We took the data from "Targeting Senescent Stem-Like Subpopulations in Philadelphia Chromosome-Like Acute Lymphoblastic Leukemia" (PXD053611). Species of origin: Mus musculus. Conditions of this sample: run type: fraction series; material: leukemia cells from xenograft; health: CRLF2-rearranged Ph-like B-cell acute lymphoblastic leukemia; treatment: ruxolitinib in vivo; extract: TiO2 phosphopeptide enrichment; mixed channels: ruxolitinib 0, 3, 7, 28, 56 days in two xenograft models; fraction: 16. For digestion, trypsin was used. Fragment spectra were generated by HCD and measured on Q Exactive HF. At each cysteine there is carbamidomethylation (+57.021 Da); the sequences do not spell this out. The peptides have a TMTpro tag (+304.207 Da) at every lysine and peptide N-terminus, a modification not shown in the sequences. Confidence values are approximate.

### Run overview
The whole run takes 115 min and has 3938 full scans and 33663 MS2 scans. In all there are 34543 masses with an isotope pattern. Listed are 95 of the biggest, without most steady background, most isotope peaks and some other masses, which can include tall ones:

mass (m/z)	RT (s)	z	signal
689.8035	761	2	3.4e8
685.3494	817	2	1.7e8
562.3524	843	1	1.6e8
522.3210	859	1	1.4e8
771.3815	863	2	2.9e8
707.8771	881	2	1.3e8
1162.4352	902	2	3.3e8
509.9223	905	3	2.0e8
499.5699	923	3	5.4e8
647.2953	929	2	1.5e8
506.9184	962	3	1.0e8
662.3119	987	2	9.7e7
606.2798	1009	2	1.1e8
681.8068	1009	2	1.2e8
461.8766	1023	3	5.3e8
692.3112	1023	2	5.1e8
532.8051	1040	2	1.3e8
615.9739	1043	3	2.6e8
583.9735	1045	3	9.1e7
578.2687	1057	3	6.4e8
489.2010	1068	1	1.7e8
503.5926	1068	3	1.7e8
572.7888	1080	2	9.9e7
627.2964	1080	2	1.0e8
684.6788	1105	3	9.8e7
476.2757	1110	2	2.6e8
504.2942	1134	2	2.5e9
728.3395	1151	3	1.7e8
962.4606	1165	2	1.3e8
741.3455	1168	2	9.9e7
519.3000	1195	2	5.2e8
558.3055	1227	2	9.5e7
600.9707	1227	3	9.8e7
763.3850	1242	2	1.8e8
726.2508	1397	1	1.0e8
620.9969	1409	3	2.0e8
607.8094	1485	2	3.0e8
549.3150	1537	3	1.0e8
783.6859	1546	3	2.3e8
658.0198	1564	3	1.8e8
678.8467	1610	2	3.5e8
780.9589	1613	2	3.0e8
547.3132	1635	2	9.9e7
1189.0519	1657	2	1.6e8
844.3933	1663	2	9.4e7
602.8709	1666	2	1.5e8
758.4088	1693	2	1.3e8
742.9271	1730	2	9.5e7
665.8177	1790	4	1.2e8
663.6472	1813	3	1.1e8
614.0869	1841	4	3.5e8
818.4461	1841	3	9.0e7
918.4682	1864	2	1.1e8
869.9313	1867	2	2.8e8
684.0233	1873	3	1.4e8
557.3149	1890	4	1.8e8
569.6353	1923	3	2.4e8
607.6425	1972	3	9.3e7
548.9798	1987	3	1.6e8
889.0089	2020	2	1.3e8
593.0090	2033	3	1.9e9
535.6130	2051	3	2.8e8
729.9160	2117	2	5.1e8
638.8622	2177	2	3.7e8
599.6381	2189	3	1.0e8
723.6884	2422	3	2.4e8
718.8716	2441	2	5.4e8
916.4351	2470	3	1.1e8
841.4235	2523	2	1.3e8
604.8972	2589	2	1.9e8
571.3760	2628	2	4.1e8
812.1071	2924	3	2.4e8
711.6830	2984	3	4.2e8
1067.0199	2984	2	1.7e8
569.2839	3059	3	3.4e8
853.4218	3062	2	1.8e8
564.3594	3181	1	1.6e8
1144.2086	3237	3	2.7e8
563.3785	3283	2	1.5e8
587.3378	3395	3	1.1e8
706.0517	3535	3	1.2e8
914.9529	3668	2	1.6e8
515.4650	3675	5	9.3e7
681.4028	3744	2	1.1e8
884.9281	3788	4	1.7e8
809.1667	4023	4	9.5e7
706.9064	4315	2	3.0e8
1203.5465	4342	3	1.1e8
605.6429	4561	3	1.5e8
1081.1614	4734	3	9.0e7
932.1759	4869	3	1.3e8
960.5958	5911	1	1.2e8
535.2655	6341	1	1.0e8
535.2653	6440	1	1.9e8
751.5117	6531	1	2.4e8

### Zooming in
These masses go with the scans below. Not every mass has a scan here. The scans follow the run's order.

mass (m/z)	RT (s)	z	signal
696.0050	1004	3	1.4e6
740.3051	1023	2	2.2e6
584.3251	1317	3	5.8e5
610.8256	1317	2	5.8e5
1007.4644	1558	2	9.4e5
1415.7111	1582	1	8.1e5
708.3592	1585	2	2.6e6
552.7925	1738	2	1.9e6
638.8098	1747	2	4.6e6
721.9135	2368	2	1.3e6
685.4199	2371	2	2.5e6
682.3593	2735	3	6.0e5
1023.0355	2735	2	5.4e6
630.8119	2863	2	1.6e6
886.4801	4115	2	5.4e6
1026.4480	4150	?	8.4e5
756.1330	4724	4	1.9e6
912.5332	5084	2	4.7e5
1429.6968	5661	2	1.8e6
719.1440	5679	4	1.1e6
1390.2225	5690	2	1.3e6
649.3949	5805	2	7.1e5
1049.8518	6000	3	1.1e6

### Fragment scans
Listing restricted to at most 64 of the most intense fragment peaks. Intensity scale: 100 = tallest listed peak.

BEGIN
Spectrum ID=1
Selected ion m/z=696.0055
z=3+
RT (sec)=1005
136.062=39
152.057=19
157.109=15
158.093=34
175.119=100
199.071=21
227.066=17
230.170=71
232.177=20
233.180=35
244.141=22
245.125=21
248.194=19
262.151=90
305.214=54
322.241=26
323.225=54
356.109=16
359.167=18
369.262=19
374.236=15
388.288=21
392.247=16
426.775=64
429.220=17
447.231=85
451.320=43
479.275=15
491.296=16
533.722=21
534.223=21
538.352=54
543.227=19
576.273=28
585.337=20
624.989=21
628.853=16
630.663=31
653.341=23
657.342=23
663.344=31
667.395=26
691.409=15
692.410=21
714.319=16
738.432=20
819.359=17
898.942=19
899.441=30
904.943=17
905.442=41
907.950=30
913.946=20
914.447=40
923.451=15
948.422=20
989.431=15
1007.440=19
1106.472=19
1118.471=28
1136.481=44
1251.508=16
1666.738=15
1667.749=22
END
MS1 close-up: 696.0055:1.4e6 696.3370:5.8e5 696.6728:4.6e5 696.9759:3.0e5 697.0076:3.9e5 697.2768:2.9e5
Possible identities: {"KDETSSSS[+79.9663]EANSR": "60%", "KDETSSS[+79.9663]SEANSR": "35%"}
Assignments for the leading candidate: 157.11 [y1-H2O+], 158.09 [y1-NH3+], 175.12 [y1+], 244.14 [y2-H2O+], 245.13 [y2-NH3+], 262.15 [y2+], 305.21 [whole tag], 359.17 [y3-NH3+], 369.26 [b1++], 426.78 [b2++], 429.22 [y4-H2O+], 447.23 [y4+], 491.30 [b3++], 576.27 [y5+], 585.34 [b5++], 628.85 [b6++], 663.34 [parent-H3PO4+++], 819.36 [y8-H3PO4+], 1007.44 [y10-H3PO4+], 1136.48 [y11-H3PO4+], 1251.51 [y12-H3PO4+]

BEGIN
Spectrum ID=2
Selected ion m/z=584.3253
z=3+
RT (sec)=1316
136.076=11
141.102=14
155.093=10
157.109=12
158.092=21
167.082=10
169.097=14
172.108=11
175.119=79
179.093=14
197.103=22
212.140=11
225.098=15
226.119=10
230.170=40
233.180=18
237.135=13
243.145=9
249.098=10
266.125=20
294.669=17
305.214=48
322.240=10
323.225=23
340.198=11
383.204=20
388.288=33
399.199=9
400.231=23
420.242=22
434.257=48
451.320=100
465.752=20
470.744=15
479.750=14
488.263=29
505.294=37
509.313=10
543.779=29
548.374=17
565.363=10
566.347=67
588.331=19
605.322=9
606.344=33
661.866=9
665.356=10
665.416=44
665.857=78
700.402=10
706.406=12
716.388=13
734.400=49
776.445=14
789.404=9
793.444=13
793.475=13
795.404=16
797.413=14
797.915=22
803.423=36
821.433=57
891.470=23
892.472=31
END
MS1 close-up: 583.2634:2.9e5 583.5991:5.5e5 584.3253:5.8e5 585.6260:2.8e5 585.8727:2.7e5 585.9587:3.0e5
Possible identities: {"EATQSHQVDK": "99%"}
Assignments: 305.21 [whole tag], 434.26 [b1+], 451.32 [y1+], 470.74 [b6-H2O++], 479.75 [b6++], 505.29 [b2+], 543.78 [b7++], 566.35 [y2+], 588.33 [b3-H2O+], 606.34 [b3+], 665.42 [y3+], 706.41 [a4+], 716.39 [b4-H2O+], 734.40 [b4+], 776.45 [y4-NH3+], 793.48 [y4+], 803.42 [b5-H2O+], 821.43 [b5+]

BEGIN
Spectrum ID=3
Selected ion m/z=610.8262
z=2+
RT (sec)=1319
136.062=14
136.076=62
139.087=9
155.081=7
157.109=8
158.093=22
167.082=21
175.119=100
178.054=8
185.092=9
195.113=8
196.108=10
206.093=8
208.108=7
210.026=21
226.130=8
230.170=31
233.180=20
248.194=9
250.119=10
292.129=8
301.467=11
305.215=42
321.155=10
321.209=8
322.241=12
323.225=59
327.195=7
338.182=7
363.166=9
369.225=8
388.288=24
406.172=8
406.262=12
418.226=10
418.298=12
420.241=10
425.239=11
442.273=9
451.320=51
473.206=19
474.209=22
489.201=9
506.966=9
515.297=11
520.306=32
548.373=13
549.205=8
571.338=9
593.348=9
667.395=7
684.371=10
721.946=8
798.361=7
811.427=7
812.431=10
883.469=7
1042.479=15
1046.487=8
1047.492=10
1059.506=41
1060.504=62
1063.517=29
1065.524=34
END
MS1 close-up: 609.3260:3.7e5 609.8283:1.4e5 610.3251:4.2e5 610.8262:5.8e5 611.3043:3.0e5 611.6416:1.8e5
Possible identities: {"TNYQAYR picked at isotope +1": "98%"}
Assignments: 136.08 [immonium Y], 157.11 [y1-H2O+], 158.09 [y1-NH3+], 175.12 [y1+], 305.22 [whole tag], 321.16 [y2-NH3+], 338.18 [y2+], 363.17 [int(YQA)], 406.17 [int(NYQ)], 406.26 [b1+], 520.31 [b2+], 811.43 [b4+], 812.43 [b4+ isotope]

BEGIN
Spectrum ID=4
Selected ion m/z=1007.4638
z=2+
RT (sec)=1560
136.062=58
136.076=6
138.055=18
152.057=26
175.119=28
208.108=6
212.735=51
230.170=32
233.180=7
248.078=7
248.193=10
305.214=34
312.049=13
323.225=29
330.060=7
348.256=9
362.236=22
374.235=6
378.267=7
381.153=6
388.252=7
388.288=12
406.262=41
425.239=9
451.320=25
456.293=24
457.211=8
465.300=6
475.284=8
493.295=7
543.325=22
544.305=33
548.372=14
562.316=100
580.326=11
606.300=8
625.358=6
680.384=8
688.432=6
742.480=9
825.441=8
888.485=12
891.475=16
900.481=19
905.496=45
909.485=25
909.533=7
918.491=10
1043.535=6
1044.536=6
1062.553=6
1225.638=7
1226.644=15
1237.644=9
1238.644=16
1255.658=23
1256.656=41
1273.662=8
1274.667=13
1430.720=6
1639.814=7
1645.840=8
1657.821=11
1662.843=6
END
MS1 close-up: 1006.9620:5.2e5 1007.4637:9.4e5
Possible identities: {"TSS[+79.9663]PPSS[+79.9663]PQHSPALR picked at isotope +1": "75%", "TSS[+79.9663]PPS[+79.9663]SPQHSPALR picked at isotope +1": "10%", "TSSPPS[+79.9663]S[+79.9663]PQHSPALR picked at isotope +1": "10%"}
Assignments for the leading candidate: 175.12 [y1+], 305.21 [whole tag], 378.27 [a1+], 406.26 [b1+], 456.29 [y4+], 465.30 [a2+], 475.28 [b2-H2O+], 493.30 [b2+], 543.33 [y5+], 562.32 [b3-H3PO4+], 680.38 [y6+], 905.50 [y8+], 1255.66 [y12-H3PO4+], 1256.66 [y12-H3PO4+ isotope]

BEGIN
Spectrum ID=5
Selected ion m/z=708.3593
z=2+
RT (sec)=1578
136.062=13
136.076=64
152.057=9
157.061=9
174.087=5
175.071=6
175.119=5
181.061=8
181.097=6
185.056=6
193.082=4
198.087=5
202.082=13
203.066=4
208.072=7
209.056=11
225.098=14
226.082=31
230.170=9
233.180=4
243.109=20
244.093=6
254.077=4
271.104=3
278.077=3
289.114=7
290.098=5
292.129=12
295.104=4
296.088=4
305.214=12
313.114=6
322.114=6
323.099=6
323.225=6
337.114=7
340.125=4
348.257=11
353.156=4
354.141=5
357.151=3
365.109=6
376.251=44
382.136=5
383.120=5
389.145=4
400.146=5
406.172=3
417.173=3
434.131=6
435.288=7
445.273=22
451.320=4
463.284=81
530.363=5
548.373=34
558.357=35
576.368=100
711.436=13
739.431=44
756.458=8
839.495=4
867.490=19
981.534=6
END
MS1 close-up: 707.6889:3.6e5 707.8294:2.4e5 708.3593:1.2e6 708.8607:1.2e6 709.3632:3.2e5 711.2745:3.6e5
Possible identities: {"ASIYQNQNSS": "99%"}
Assignments: 136.08 [immonium Y], 174.09 [int(NS-CO)], 175.07 [y2-H2O+], 193.08 [y2+], 202.08 [int(NS)], 243.11 [int(QN)], 289.11 [y3-H2O+], 290.10 [y3-NH3+], 292.13 [int(YQ)], 305.21 [whole tag], 348.26 [a1+], 357.15 [int(NQN)], 376.25 [b1+], 406.17 [int(YQN)], 417.17 [y4-H2O+], 435.29 [a2+], 445.27 [b2-H2O+], 463.28 [b2+], 548.37 [a3+], 558.36 [b3-H2O+], 576.37 [b3+], 711.44 [a4+], 739.43 [b4+], 839.50 [a5+], 867.49 [b5+], 981.53 [b6+]

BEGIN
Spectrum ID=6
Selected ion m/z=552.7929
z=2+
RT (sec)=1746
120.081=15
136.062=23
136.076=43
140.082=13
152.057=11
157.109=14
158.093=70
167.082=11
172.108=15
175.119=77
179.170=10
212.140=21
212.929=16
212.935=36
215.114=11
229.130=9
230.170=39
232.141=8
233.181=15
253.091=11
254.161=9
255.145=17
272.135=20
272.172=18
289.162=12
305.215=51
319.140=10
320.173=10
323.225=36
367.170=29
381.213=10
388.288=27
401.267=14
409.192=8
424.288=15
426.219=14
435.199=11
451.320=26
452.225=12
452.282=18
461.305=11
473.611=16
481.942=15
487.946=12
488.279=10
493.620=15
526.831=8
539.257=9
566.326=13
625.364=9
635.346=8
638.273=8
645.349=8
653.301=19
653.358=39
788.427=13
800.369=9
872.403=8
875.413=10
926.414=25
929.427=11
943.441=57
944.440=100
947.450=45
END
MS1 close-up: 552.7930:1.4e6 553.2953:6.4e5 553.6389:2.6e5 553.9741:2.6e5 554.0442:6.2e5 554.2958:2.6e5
Possible identities: {"FGGSYGGR": "99%"}
Assignments: 120.08 [immonium F], 136.08 [immonium Y], 157.11 [y1-H2O+], 158.09 [y1-NH3+], 175.12 [y1+], 215.11 [y2-NH3+], 232.14 [y2+], 272.14 [y3-NH3+], 289.16 [y3+], 305.22 [whole tag], 424.29 [a1+], 435.20 [y4-NH3+], 452.23 [y4+], 452.28 [b1+], 539.26 [y5+], 566.33 [b3+], 625.36 [a4+], 635.35 [b4-H2O+], 653.30 [y7+], 653.36 [b4+]

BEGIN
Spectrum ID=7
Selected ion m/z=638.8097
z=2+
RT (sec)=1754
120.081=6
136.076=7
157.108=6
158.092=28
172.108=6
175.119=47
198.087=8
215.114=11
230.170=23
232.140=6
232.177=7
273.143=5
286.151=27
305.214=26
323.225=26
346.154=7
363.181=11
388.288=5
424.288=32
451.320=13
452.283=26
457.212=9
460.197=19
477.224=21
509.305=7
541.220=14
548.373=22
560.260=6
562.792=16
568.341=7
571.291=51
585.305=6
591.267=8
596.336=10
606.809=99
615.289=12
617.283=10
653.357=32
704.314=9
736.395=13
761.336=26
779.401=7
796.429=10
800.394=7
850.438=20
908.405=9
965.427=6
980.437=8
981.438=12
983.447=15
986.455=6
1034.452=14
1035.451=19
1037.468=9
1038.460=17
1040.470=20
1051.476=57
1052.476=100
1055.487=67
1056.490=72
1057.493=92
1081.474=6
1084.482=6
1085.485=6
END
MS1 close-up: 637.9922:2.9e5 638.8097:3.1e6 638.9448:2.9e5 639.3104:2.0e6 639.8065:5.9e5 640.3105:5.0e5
Possible identities: {"FGSGM[+15.9949]NMGR": "99%"}
Assignments: 120.08 [immonium F], 157.11 [y1-H2O+], 158.09 [y1-NH3+], 175.12 [y1+], 215.11 [y2-NH3+], 232.14 [y2+], 305.21 [whole tag], 346.15 [y3-NH3+], 363.18 [y3+], 424.29 [a1+], 452.28 [b1+], 460.20 [y4-NH3+], 477.22 [y4+], 509.31 [b2+], 560.26 [y5-CH4SO+], 568.34 [a3+], 596.34 [b3+], 606.81 [parent-CH4SO++], 617.28 [y6-CH4SO+], 653.36 [b4+], 704.31 [y7-CH4SO+], 736.40 [b5-CH4SO+], 761.34 [y8-CH4SO+], 800.39 [b5+], 850.44 [b6-CH4SO+], 1084.48 [b8-H2O+], 1085.49 [b8-H2O+ isotope]

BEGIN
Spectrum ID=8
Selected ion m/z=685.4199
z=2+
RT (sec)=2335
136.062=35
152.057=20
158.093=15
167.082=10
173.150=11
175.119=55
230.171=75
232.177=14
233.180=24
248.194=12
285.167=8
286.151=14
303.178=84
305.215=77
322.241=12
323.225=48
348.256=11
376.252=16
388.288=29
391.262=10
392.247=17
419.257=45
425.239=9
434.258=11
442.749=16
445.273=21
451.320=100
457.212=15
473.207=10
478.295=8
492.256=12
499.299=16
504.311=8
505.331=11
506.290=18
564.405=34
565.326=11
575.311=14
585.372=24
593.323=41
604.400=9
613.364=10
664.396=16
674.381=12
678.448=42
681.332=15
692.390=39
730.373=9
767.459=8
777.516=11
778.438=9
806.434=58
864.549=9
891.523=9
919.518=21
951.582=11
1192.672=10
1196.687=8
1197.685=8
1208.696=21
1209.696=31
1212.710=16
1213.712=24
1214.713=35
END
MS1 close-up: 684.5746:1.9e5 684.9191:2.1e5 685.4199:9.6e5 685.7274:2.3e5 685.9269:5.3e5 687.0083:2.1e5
Possible identities: {"NSSVNLK": "99%"}
Assignments: 305.22 [whole tag], 391.26 [a1+], 419.26 [b1+], 451.32 [y1+], 478.30 [a2+], 506.29 [b2+], 564.41 [y2+], 565.33 [a3+], 575.31 [b3-H2O+], 593.32 [b3+], 664.40 [a4+], 674.38 [b4-H2O+], 678.45 [y3+], 692.39 [b4+], 777.52 [y4+], 778.44 [a5+], 806.43 [b5+], 864.55 [y5+], 891.52 [a6+], 919.52 [b6+], 951.58 [y6+]

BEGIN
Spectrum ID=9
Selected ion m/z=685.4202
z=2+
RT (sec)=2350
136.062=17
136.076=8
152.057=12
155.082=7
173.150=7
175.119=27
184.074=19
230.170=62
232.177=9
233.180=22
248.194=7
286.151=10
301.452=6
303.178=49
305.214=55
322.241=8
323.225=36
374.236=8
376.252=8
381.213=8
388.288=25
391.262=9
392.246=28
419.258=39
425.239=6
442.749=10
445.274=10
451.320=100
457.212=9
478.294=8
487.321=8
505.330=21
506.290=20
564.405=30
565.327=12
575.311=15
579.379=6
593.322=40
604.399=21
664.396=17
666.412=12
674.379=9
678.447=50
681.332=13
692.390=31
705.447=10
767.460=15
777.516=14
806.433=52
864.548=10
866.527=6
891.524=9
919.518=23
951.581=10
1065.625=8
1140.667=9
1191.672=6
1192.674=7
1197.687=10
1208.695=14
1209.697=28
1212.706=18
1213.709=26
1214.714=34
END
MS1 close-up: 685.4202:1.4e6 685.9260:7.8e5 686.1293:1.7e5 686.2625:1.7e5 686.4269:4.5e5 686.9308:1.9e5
The same precursor as scan 8 and at about the same time. The peaks in common include that scan's b5+, b6+, y1+, y2+, y3+, y4+, y5+ and y6+.
Possible identities: {"NSSVNLK": "99%"}
Assignments: 305.21 [whole tag], 391.26 [a1+], 419.26 [b1+], 451.32 [y1+], 478.29 [a2+], 506.29 [b2+], 564.41 [y2+], 565.33 [a3+], 575.31 [b3-H2O+], 593.32 [b3+], 664.40 [a4+], 674.38 [b4-H2O+], 678.45 [y3+], 692.39 [b4+], 777.52 [y4+], 806.43 [b5+], 864.55 [y5+], 891.52 [a6+], 919.52 [b6+], 951.58 [y6+]

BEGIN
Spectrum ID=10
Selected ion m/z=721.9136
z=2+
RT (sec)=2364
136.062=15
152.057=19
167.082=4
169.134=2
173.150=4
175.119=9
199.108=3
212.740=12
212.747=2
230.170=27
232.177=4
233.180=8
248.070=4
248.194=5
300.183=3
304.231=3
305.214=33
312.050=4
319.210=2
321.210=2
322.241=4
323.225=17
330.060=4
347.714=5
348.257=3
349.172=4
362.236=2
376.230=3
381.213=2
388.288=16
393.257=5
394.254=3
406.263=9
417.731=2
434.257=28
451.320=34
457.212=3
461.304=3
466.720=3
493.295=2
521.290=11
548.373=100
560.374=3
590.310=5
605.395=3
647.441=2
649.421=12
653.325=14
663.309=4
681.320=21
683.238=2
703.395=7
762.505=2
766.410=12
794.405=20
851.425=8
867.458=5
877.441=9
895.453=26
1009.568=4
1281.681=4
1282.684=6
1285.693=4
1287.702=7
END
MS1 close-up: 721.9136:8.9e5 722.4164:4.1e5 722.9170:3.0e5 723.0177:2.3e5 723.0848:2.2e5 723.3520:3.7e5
Possible identities: {"ESCLTPK": "99%"}
Assignments: 199.11 [int(TP)], 248.07 [int(SC)], 305.21 [whole tag], 406.26 [a1+], 434.26 [b1+], 451.32 [y1+], 493.30 [a2+], 521.29 [b2+], 548.37 [y2+], 649.42 [y3+], 653.33 [a3+], 663.31 [b3-H2O+], 681.32 [b3+], 762.51 [y4+], 766.41 [a4+], 794.41 [b4+], 867.46 [a5+], 877.44 [b5-H2O+], 895.45 [b5+], 1009.57 [y6+]

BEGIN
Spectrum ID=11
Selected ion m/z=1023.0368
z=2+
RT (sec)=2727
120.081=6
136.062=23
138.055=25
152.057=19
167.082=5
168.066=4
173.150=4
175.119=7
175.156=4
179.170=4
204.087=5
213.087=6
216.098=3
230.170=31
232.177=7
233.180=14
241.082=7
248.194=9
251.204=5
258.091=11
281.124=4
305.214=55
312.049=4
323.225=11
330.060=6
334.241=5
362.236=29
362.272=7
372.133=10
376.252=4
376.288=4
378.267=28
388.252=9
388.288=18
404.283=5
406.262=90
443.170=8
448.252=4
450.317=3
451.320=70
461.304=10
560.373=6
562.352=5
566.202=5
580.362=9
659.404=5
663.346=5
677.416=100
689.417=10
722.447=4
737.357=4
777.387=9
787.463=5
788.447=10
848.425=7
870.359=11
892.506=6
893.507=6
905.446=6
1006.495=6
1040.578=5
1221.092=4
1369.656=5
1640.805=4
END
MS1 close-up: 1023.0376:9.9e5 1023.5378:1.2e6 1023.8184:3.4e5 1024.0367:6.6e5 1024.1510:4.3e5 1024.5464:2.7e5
Possible identities: {"TPCNAGTFSQPEK": "99%"}
Assignments: 120.08 [immonium F], 216.10 [int(SQ)], 258.09 [int(PC)], 305.21 [whole tag], 372.13 [int(PCN)], 378.27 [a1+], 406.26 [b1+], 443.17 [int(PCNA)], 451.32 [y1+], 562.35 [y2-H2O+], 580.36 [y2+], 659.40 [y3-H2O+], 663.35 [b3+], 677.42 [y3+], 777.39 [b4+], 787.46 [y4-H2O+], 788.45 [y4-NH3+], 848.43 [b5+], 892.51 [y5+], 893.51 [y5+ isotope], 905.45 [b6+], 1006.50 [b7+]

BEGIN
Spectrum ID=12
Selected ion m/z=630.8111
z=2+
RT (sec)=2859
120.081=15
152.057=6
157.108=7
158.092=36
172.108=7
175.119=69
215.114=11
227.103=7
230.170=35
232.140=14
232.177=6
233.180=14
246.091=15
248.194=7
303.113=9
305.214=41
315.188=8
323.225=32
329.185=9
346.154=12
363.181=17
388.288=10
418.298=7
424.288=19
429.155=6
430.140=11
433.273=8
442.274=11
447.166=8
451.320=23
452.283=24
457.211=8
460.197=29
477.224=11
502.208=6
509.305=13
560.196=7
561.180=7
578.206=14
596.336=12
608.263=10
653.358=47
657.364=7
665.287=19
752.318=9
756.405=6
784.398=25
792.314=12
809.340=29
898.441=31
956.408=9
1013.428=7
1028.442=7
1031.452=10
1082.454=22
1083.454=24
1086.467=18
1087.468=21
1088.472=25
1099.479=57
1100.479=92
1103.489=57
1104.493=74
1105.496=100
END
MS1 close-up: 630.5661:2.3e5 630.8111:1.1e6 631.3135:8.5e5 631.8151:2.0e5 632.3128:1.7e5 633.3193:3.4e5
Against scan 7, the neutral mass is about 16.00 Da lighter. The peaks in common include that scan's b1+, b2+, b3+, b4+, y1+, y2+, y3+ and y4+. Moved by the same mass: scan 7's b5+ to 784.40.
Possible identities: {"FGSGMNMGR": "99%"}
Assignments: 120.08 [immonium F], 157.11 [y1-H2O+], 158.09 [y1-NH3+], 175.12 [y1+], 215.11 [y2-NH3+], 232.14 [y2+], 303.11 [int(GMN)], 305.21 [whole tag], 346.15 [y3-NH3+], 363.18 [y3+], 424.29 [a1+], 452.28 [b1+], 460.20 [y4-NH3+], 477.22 [y4+], 509.31 [b2+], 596.34 [b3+], 608.26 [y5+], 653.36 [b4+], 665.29 [y6+], 752.32 [y7+], 756.41 [a5+], 784.40 [b5+], 792.31 [y8-NH3+], 809.34 [y8+], 898.44 [b6+]

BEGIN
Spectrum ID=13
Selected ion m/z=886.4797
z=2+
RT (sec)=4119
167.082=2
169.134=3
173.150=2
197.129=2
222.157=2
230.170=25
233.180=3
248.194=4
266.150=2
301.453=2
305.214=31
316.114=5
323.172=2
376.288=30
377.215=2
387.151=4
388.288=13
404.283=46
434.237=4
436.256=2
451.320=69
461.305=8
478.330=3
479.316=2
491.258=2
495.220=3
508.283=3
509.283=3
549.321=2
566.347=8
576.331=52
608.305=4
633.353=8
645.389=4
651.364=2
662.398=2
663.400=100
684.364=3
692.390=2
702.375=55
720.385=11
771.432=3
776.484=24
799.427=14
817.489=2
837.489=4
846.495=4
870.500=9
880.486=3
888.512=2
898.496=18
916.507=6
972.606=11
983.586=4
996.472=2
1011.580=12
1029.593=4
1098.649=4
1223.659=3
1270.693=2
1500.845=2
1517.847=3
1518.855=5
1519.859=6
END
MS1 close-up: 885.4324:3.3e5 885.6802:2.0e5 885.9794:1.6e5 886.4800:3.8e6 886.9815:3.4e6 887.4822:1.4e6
Possible identities: {"VGDGS[+79.9663]PVLPDK": "99%"}
Assignments: 169.13 [int(PV-CO)], 197.13 [int(PV)], 305.21 [whole tag], 376.29 [a1+], 404.28 [b1+], 451.32 [y1+], 461.31 [b2+], 549.32 [y2-NH3+], 566.35 [y2+], 576.33 [b3+], 633.35 [b4+], 645.39 [y3-H2O+], 663.40 [y3+], 702.38 [b5-H3PO4+], 776.48 [y4+], 799.43 [b6-H3PO4+], 837.49 [parent-H3PO4++], 898.50 [b7-H3PO4+], 972.61 [y6+], 996.47 [b7+], 1011.58 [b8-H3PO4+], 1098.65 [y8-H3PO4+], 1223.66 [b10-H3PO4+], 1270.69 [y10-H3PO4+]

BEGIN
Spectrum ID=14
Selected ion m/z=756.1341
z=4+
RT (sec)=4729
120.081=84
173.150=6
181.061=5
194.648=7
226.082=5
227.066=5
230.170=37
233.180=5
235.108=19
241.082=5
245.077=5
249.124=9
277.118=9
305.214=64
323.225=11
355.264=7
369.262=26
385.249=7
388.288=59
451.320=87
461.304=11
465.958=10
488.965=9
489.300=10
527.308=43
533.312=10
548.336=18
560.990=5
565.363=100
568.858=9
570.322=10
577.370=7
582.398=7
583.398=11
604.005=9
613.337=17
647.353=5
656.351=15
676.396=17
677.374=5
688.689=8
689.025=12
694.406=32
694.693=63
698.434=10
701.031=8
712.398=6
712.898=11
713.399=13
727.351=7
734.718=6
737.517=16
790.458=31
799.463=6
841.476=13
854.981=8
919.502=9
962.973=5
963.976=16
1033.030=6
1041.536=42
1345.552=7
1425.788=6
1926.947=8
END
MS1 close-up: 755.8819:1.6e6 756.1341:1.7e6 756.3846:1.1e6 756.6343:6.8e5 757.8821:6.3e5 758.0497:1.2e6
Possible identities: {"KPYRIES[+79.9663]DEEEDFENK picked at isotope +1": "99%"}
Assignments: 120.08 [immonium F], 227.07 [int(DE-H2O)], 245.08 [int(DE)], 249.12 [int(FE-CO)], 277.12 [int(FE)], 305.21 [whole tag], 369.26 [b1++], 385.25 [b4+++], 451.32 [y1+], 465.96 [b6+++], 548.34 [y2-NH3+], 565.36 [y2+], 568.86 [b4-NH3++], 577.37 [b4++], 676.40 [y3-H2O+], 677.37 [y3-NH3+], 694.41 [y3+], 698.43 [b6++], 727.35 [b12+++], 737.52 [b1+], 790.46 [b8-H3PO4++], 841.48 [y4+], 854.98 [b9-H3PO4++], 919.50 [b10-H3PO4++], 1041.54 [b12-H3PO4++]

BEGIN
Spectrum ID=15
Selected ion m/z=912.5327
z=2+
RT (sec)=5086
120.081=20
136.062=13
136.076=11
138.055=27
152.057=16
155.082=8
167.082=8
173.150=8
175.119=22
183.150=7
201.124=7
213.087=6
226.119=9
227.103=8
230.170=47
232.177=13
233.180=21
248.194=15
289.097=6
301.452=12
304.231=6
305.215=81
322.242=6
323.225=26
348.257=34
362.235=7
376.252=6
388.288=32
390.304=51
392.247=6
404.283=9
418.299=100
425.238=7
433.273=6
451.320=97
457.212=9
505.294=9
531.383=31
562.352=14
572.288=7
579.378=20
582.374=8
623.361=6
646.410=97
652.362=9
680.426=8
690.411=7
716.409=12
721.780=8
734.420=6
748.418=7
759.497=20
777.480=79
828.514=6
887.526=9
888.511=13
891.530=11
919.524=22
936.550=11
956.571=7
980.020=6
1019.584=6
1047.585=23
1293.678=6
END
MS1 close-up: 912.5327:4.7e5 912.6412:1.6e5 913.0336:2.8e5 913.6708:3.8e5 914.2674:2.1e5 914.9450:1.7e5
Possible identities: {"LIDLCQPTQK": "99%"}
Assignments: 226.12 [int(QP)], 289.10 [int(CQ)], 305.22 [whole tag], 390.30 [a1+], 418.30 [b1+], 451.32 [y1+], 531.38 [b2+], 562.35 [y2-NH3+], 579.38 [y2+], 646.41 [b3+], 680.43 [y3+], 759.50 [b4+], 777.48 [y4+], 887.53 [y5-H2O+], 888.51 [y5-NH3+], 891.53 [a5+], 919.52 [b5+], 1019.58 [a6+], 1047.59 [b6+], 1293.68 [y8+]

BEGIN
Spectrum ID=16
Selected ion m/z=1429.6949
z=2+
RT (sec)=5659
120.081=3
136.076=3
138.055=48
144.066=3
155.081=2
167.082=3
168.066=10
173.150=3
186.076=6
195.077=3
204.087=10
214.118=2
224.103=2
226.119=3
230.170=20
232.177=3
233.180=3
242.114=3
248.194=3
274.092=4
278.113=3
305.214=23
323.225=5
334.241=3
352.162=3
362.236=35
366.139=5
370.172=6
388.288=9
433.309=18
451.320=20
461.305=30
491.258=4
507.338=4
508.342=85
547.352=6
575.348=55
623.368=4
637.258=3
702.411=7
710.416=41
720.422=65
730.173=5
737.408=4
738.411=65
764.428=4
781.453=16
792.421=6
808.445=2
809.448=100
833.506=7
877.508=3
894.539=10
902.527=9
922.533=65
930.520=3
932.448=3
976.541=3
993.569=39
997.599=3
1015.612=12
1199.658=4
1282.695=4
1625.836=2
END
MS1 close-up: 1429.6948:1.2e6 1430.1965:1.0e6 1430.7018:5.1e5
Possible identities: {"GVNYALAPGS[+79.9663]QTSDLS[+79.9663]LPDGK": "50%", "GVNYALAPGSQTS[+79.9663]DLS[+79.9663]LPDGK": "30%", "GVNYALAPGSQT[+79.9663]SDLS[+79.9663]LPDGK": "15%"}
Assignments for the leading candidate: 136.08 [immonium Y], 155.08 [int(PG)], 214.12 [int(VN)], 226.12 [int(APG)], 278.11 [int(NY)], 305.21 [whole tag], 334.24 [a1+], 362.24 [b1+], 433.31 [a2+], 451.32 [y1+], 461.31 [b2+], 508.34 [y2+], 547.35 [a3+], 575.35 [b3+], 623.37 [y3+], 702.41 [y4-H2O+], 710.42 [a4+], 720.42 [y4+], 738.41 [b4+], 781.45 [a5+], 792.42 [b5-NH3+], 809.45 [b5+], 833.51 [y5+], 894.54 [a6+], 902.53 [y6-H3PO4+], 922.53 [b6+], 976.54 [b7-NH3+], 993.57 [b7+], 1015.61 [y7-H3PO4+]

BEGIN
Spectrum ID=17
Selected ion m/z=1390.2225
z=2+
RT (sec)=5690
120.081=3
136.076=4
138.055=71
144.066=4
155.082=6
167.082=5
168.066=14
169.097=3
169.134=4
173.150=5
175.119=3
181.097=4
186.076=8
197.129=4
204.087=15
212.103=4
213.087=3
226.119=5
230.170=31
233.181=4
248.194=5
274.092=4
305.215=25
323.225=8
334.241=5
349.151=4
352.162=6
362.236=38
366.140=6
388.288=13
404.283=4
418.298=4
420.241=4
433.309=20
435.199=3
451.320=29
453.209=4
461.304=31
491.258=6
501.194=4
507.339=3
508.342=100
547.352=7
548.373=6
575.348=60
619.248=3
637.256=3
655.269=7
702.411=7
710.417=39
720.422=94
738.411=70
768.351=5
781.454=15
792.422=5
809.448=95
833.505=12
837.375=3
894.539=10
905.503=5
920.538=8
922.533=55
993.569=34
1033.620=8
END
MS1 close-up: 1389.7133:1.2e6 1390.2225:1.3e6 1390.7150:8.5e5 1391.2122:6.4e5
Possible identities: {"GVNYALAPGSQTS[+79.9663]DLSLPDGK picked at isotope +1": "55%", "GVNYALAPGSQT[+79.9663]SDLSLPDGK picked at isotope +1": "25%", "GVNYALAPGS[+79.9663]QTSDLSLPDGK picked at isotope +1": "20%"}
Assignments for the leading candidate: 136.08 [immonium Y], 155.08 [int(PG)], 169.10 [int(AP)], 213.09 [int(PD)], 226.12 [int(APG)], 305.22 [whole tag], 334.24 [a1+], 349.15 [int(NYA)], 362.24 [b1+], 433.31 [a2+], 451.32 [y1+], 461.30 [b2+], 508.34 [y2+], 547.35 [a3+], 575.35 [b3+], 702.41 [y4-H2O+], 710.42 [a4+], 720.42 [y4+], 738.41 [b4+], 781.45 [a5+], 792.42 [b5-NH3+], 809.45 [b5+], 833.51 [y5+], 894.54 [a6+], 905.50 [b6-NH3+], 920.54 [y6+], 922.53 [b6+], 993.57 [b7+], 1033.62 [y7+]

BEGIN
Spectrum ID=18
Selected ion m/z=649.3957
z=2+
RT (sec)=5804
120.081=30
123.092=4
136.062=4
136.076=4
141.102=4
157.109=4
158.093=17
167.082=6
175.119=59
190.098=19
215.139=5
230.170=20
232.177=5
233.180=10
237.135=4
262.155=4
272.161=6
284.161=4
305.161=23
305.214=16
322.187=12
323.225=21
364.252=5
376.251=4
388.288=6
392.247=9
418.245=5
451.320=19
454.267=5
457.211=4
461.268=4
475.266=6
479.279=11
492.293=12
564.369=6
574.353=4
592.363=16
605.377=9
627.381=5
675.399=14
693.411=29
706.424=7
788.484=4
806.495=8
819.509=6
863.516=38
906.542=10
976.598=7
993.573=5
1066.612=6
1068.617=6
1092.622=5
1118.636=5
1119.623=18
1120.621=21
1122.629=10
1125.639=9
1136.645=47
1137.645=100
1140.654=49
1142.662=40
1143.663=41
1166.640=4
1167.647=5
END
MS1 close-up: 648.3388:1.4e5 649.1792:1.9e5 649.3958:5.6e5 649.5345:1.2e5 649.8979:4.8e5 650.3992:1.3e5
Possible identities: {"SSLTLGLFR": "99%"}
Assignments: 120.08 [immonium F], 157.11 [y1-H2O+], 158.09 [y1-NH3+], 175.12 [y1+], 272.16 [int(TLG)], 305.16 [y2-NH3+], 305.21 [whole tag], 322.19 [y2+], 364.25 [a1+], 392.25 [b1+], 418.25 [y3-NH3+], 461.27 [b2-H2O+], 475.27 [y4-NH3+], 479.28 [b2+], 492.29 [y4+], 564.37 [a3+], 574.35 [b3-H2O+], 592.36 [b3+], 605.38 [y5+], 675.40 [b4-H2O+], 693.41 [b4+], 706.42 [y6+], 788.48 [b5-H2O+], 806.50 [b5+], 819.51 [y7+], 863.52 [b6+], 906.54 [y8+], 976.60 [b7+]

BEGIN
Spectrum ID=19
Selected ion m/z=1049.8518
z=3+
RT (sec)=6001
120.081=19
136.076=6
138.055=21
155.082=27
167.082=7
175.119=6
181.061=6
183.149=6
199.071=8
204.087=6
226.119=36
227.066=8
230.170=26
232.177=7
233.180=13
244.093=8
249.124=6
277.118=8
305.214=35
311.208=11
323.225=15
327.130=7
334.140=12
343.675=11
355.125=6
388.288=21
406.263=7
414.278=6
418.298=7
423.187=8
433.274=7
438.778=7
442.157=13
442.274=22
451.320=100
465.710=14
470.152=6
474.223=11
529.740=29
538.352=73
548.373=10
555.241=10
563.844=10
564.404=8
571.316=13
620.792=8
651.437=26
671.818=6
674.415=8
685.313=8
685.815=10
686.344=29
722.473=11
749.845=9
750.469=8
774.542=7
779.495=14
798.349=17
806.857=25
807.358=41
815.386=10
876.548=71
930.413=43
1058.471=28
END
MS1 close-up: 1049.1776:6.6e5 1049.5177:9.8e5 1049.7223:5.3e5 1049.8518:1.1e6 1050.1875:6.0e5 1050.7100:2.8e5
Possible identities: {"HDEEDYVEMKEQM[+15.9949]YQDK picked at isotope +2": "30%", "HDEEDYVEM[+15.9949]KEQMYQDK picked at isotope +2": "15%", "anything else": "55%"}
Assignments for the leading candidate: 136.08 [immonium Y], 305.21 [whole tag], 343.68 [b3++], 414.28 [a1+], 442.27 [b1+], 451.32 [y1+], 465.71 [b5++], 686.34 [b3+], 815.39 [b4+], 930.41 [b5+]

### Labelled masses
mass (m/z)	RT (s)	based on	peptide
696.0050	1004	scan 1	KDETSSSS[+79.9663]EANSR (site uncertain)
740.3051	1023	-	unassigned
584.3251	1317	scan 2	EATQSHQVDK
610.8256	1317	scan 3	TNYQAYR picked at isotope +1
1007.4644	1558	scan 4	TSS[+79.9663]PPSS[+79.9663]PQHSPALR picked at isotope +1 (site uncertain)
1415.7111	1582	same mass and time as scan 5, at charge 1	ASIYQNQNSS
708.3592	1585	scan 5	ASIYQNQNSS
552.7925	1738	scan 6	FGGSYGGR
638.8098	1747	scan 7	FGSGM[+15.9949]NMGR
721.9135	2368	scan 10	ESCLTPK
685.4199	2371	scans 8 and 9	NSSVNLK
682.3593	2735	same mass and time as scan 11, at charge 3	TPCNAGTFSQPEK
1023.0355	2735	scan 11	TPCNAGTFSQPEK
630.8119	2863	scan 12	FGSGMNMGR
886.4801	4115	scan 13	VGDGS[+79.9663]PVLPDK
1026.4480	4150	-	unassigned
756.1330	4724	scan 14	KPYRIES[+79.9663]DEEEDFENK picked at isotope +1
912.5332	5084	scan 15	LIDLCQPTQK
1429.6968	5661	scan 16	GVNYALAPGS[+79.9663]QTSDLS[+79.9663]LPDGK (site uncertain)
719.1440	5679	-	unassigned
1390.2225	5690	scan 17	GVNYALAPGSQTS[+79.9663]DLSLPDGK picked at isotope +1 (site uncertain)
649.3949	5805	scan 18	SSLTLGLFR
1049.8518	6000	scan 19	HDEEDYVEMKEQM[+15.9949]YQDK picked at isotope +2 (only a guess)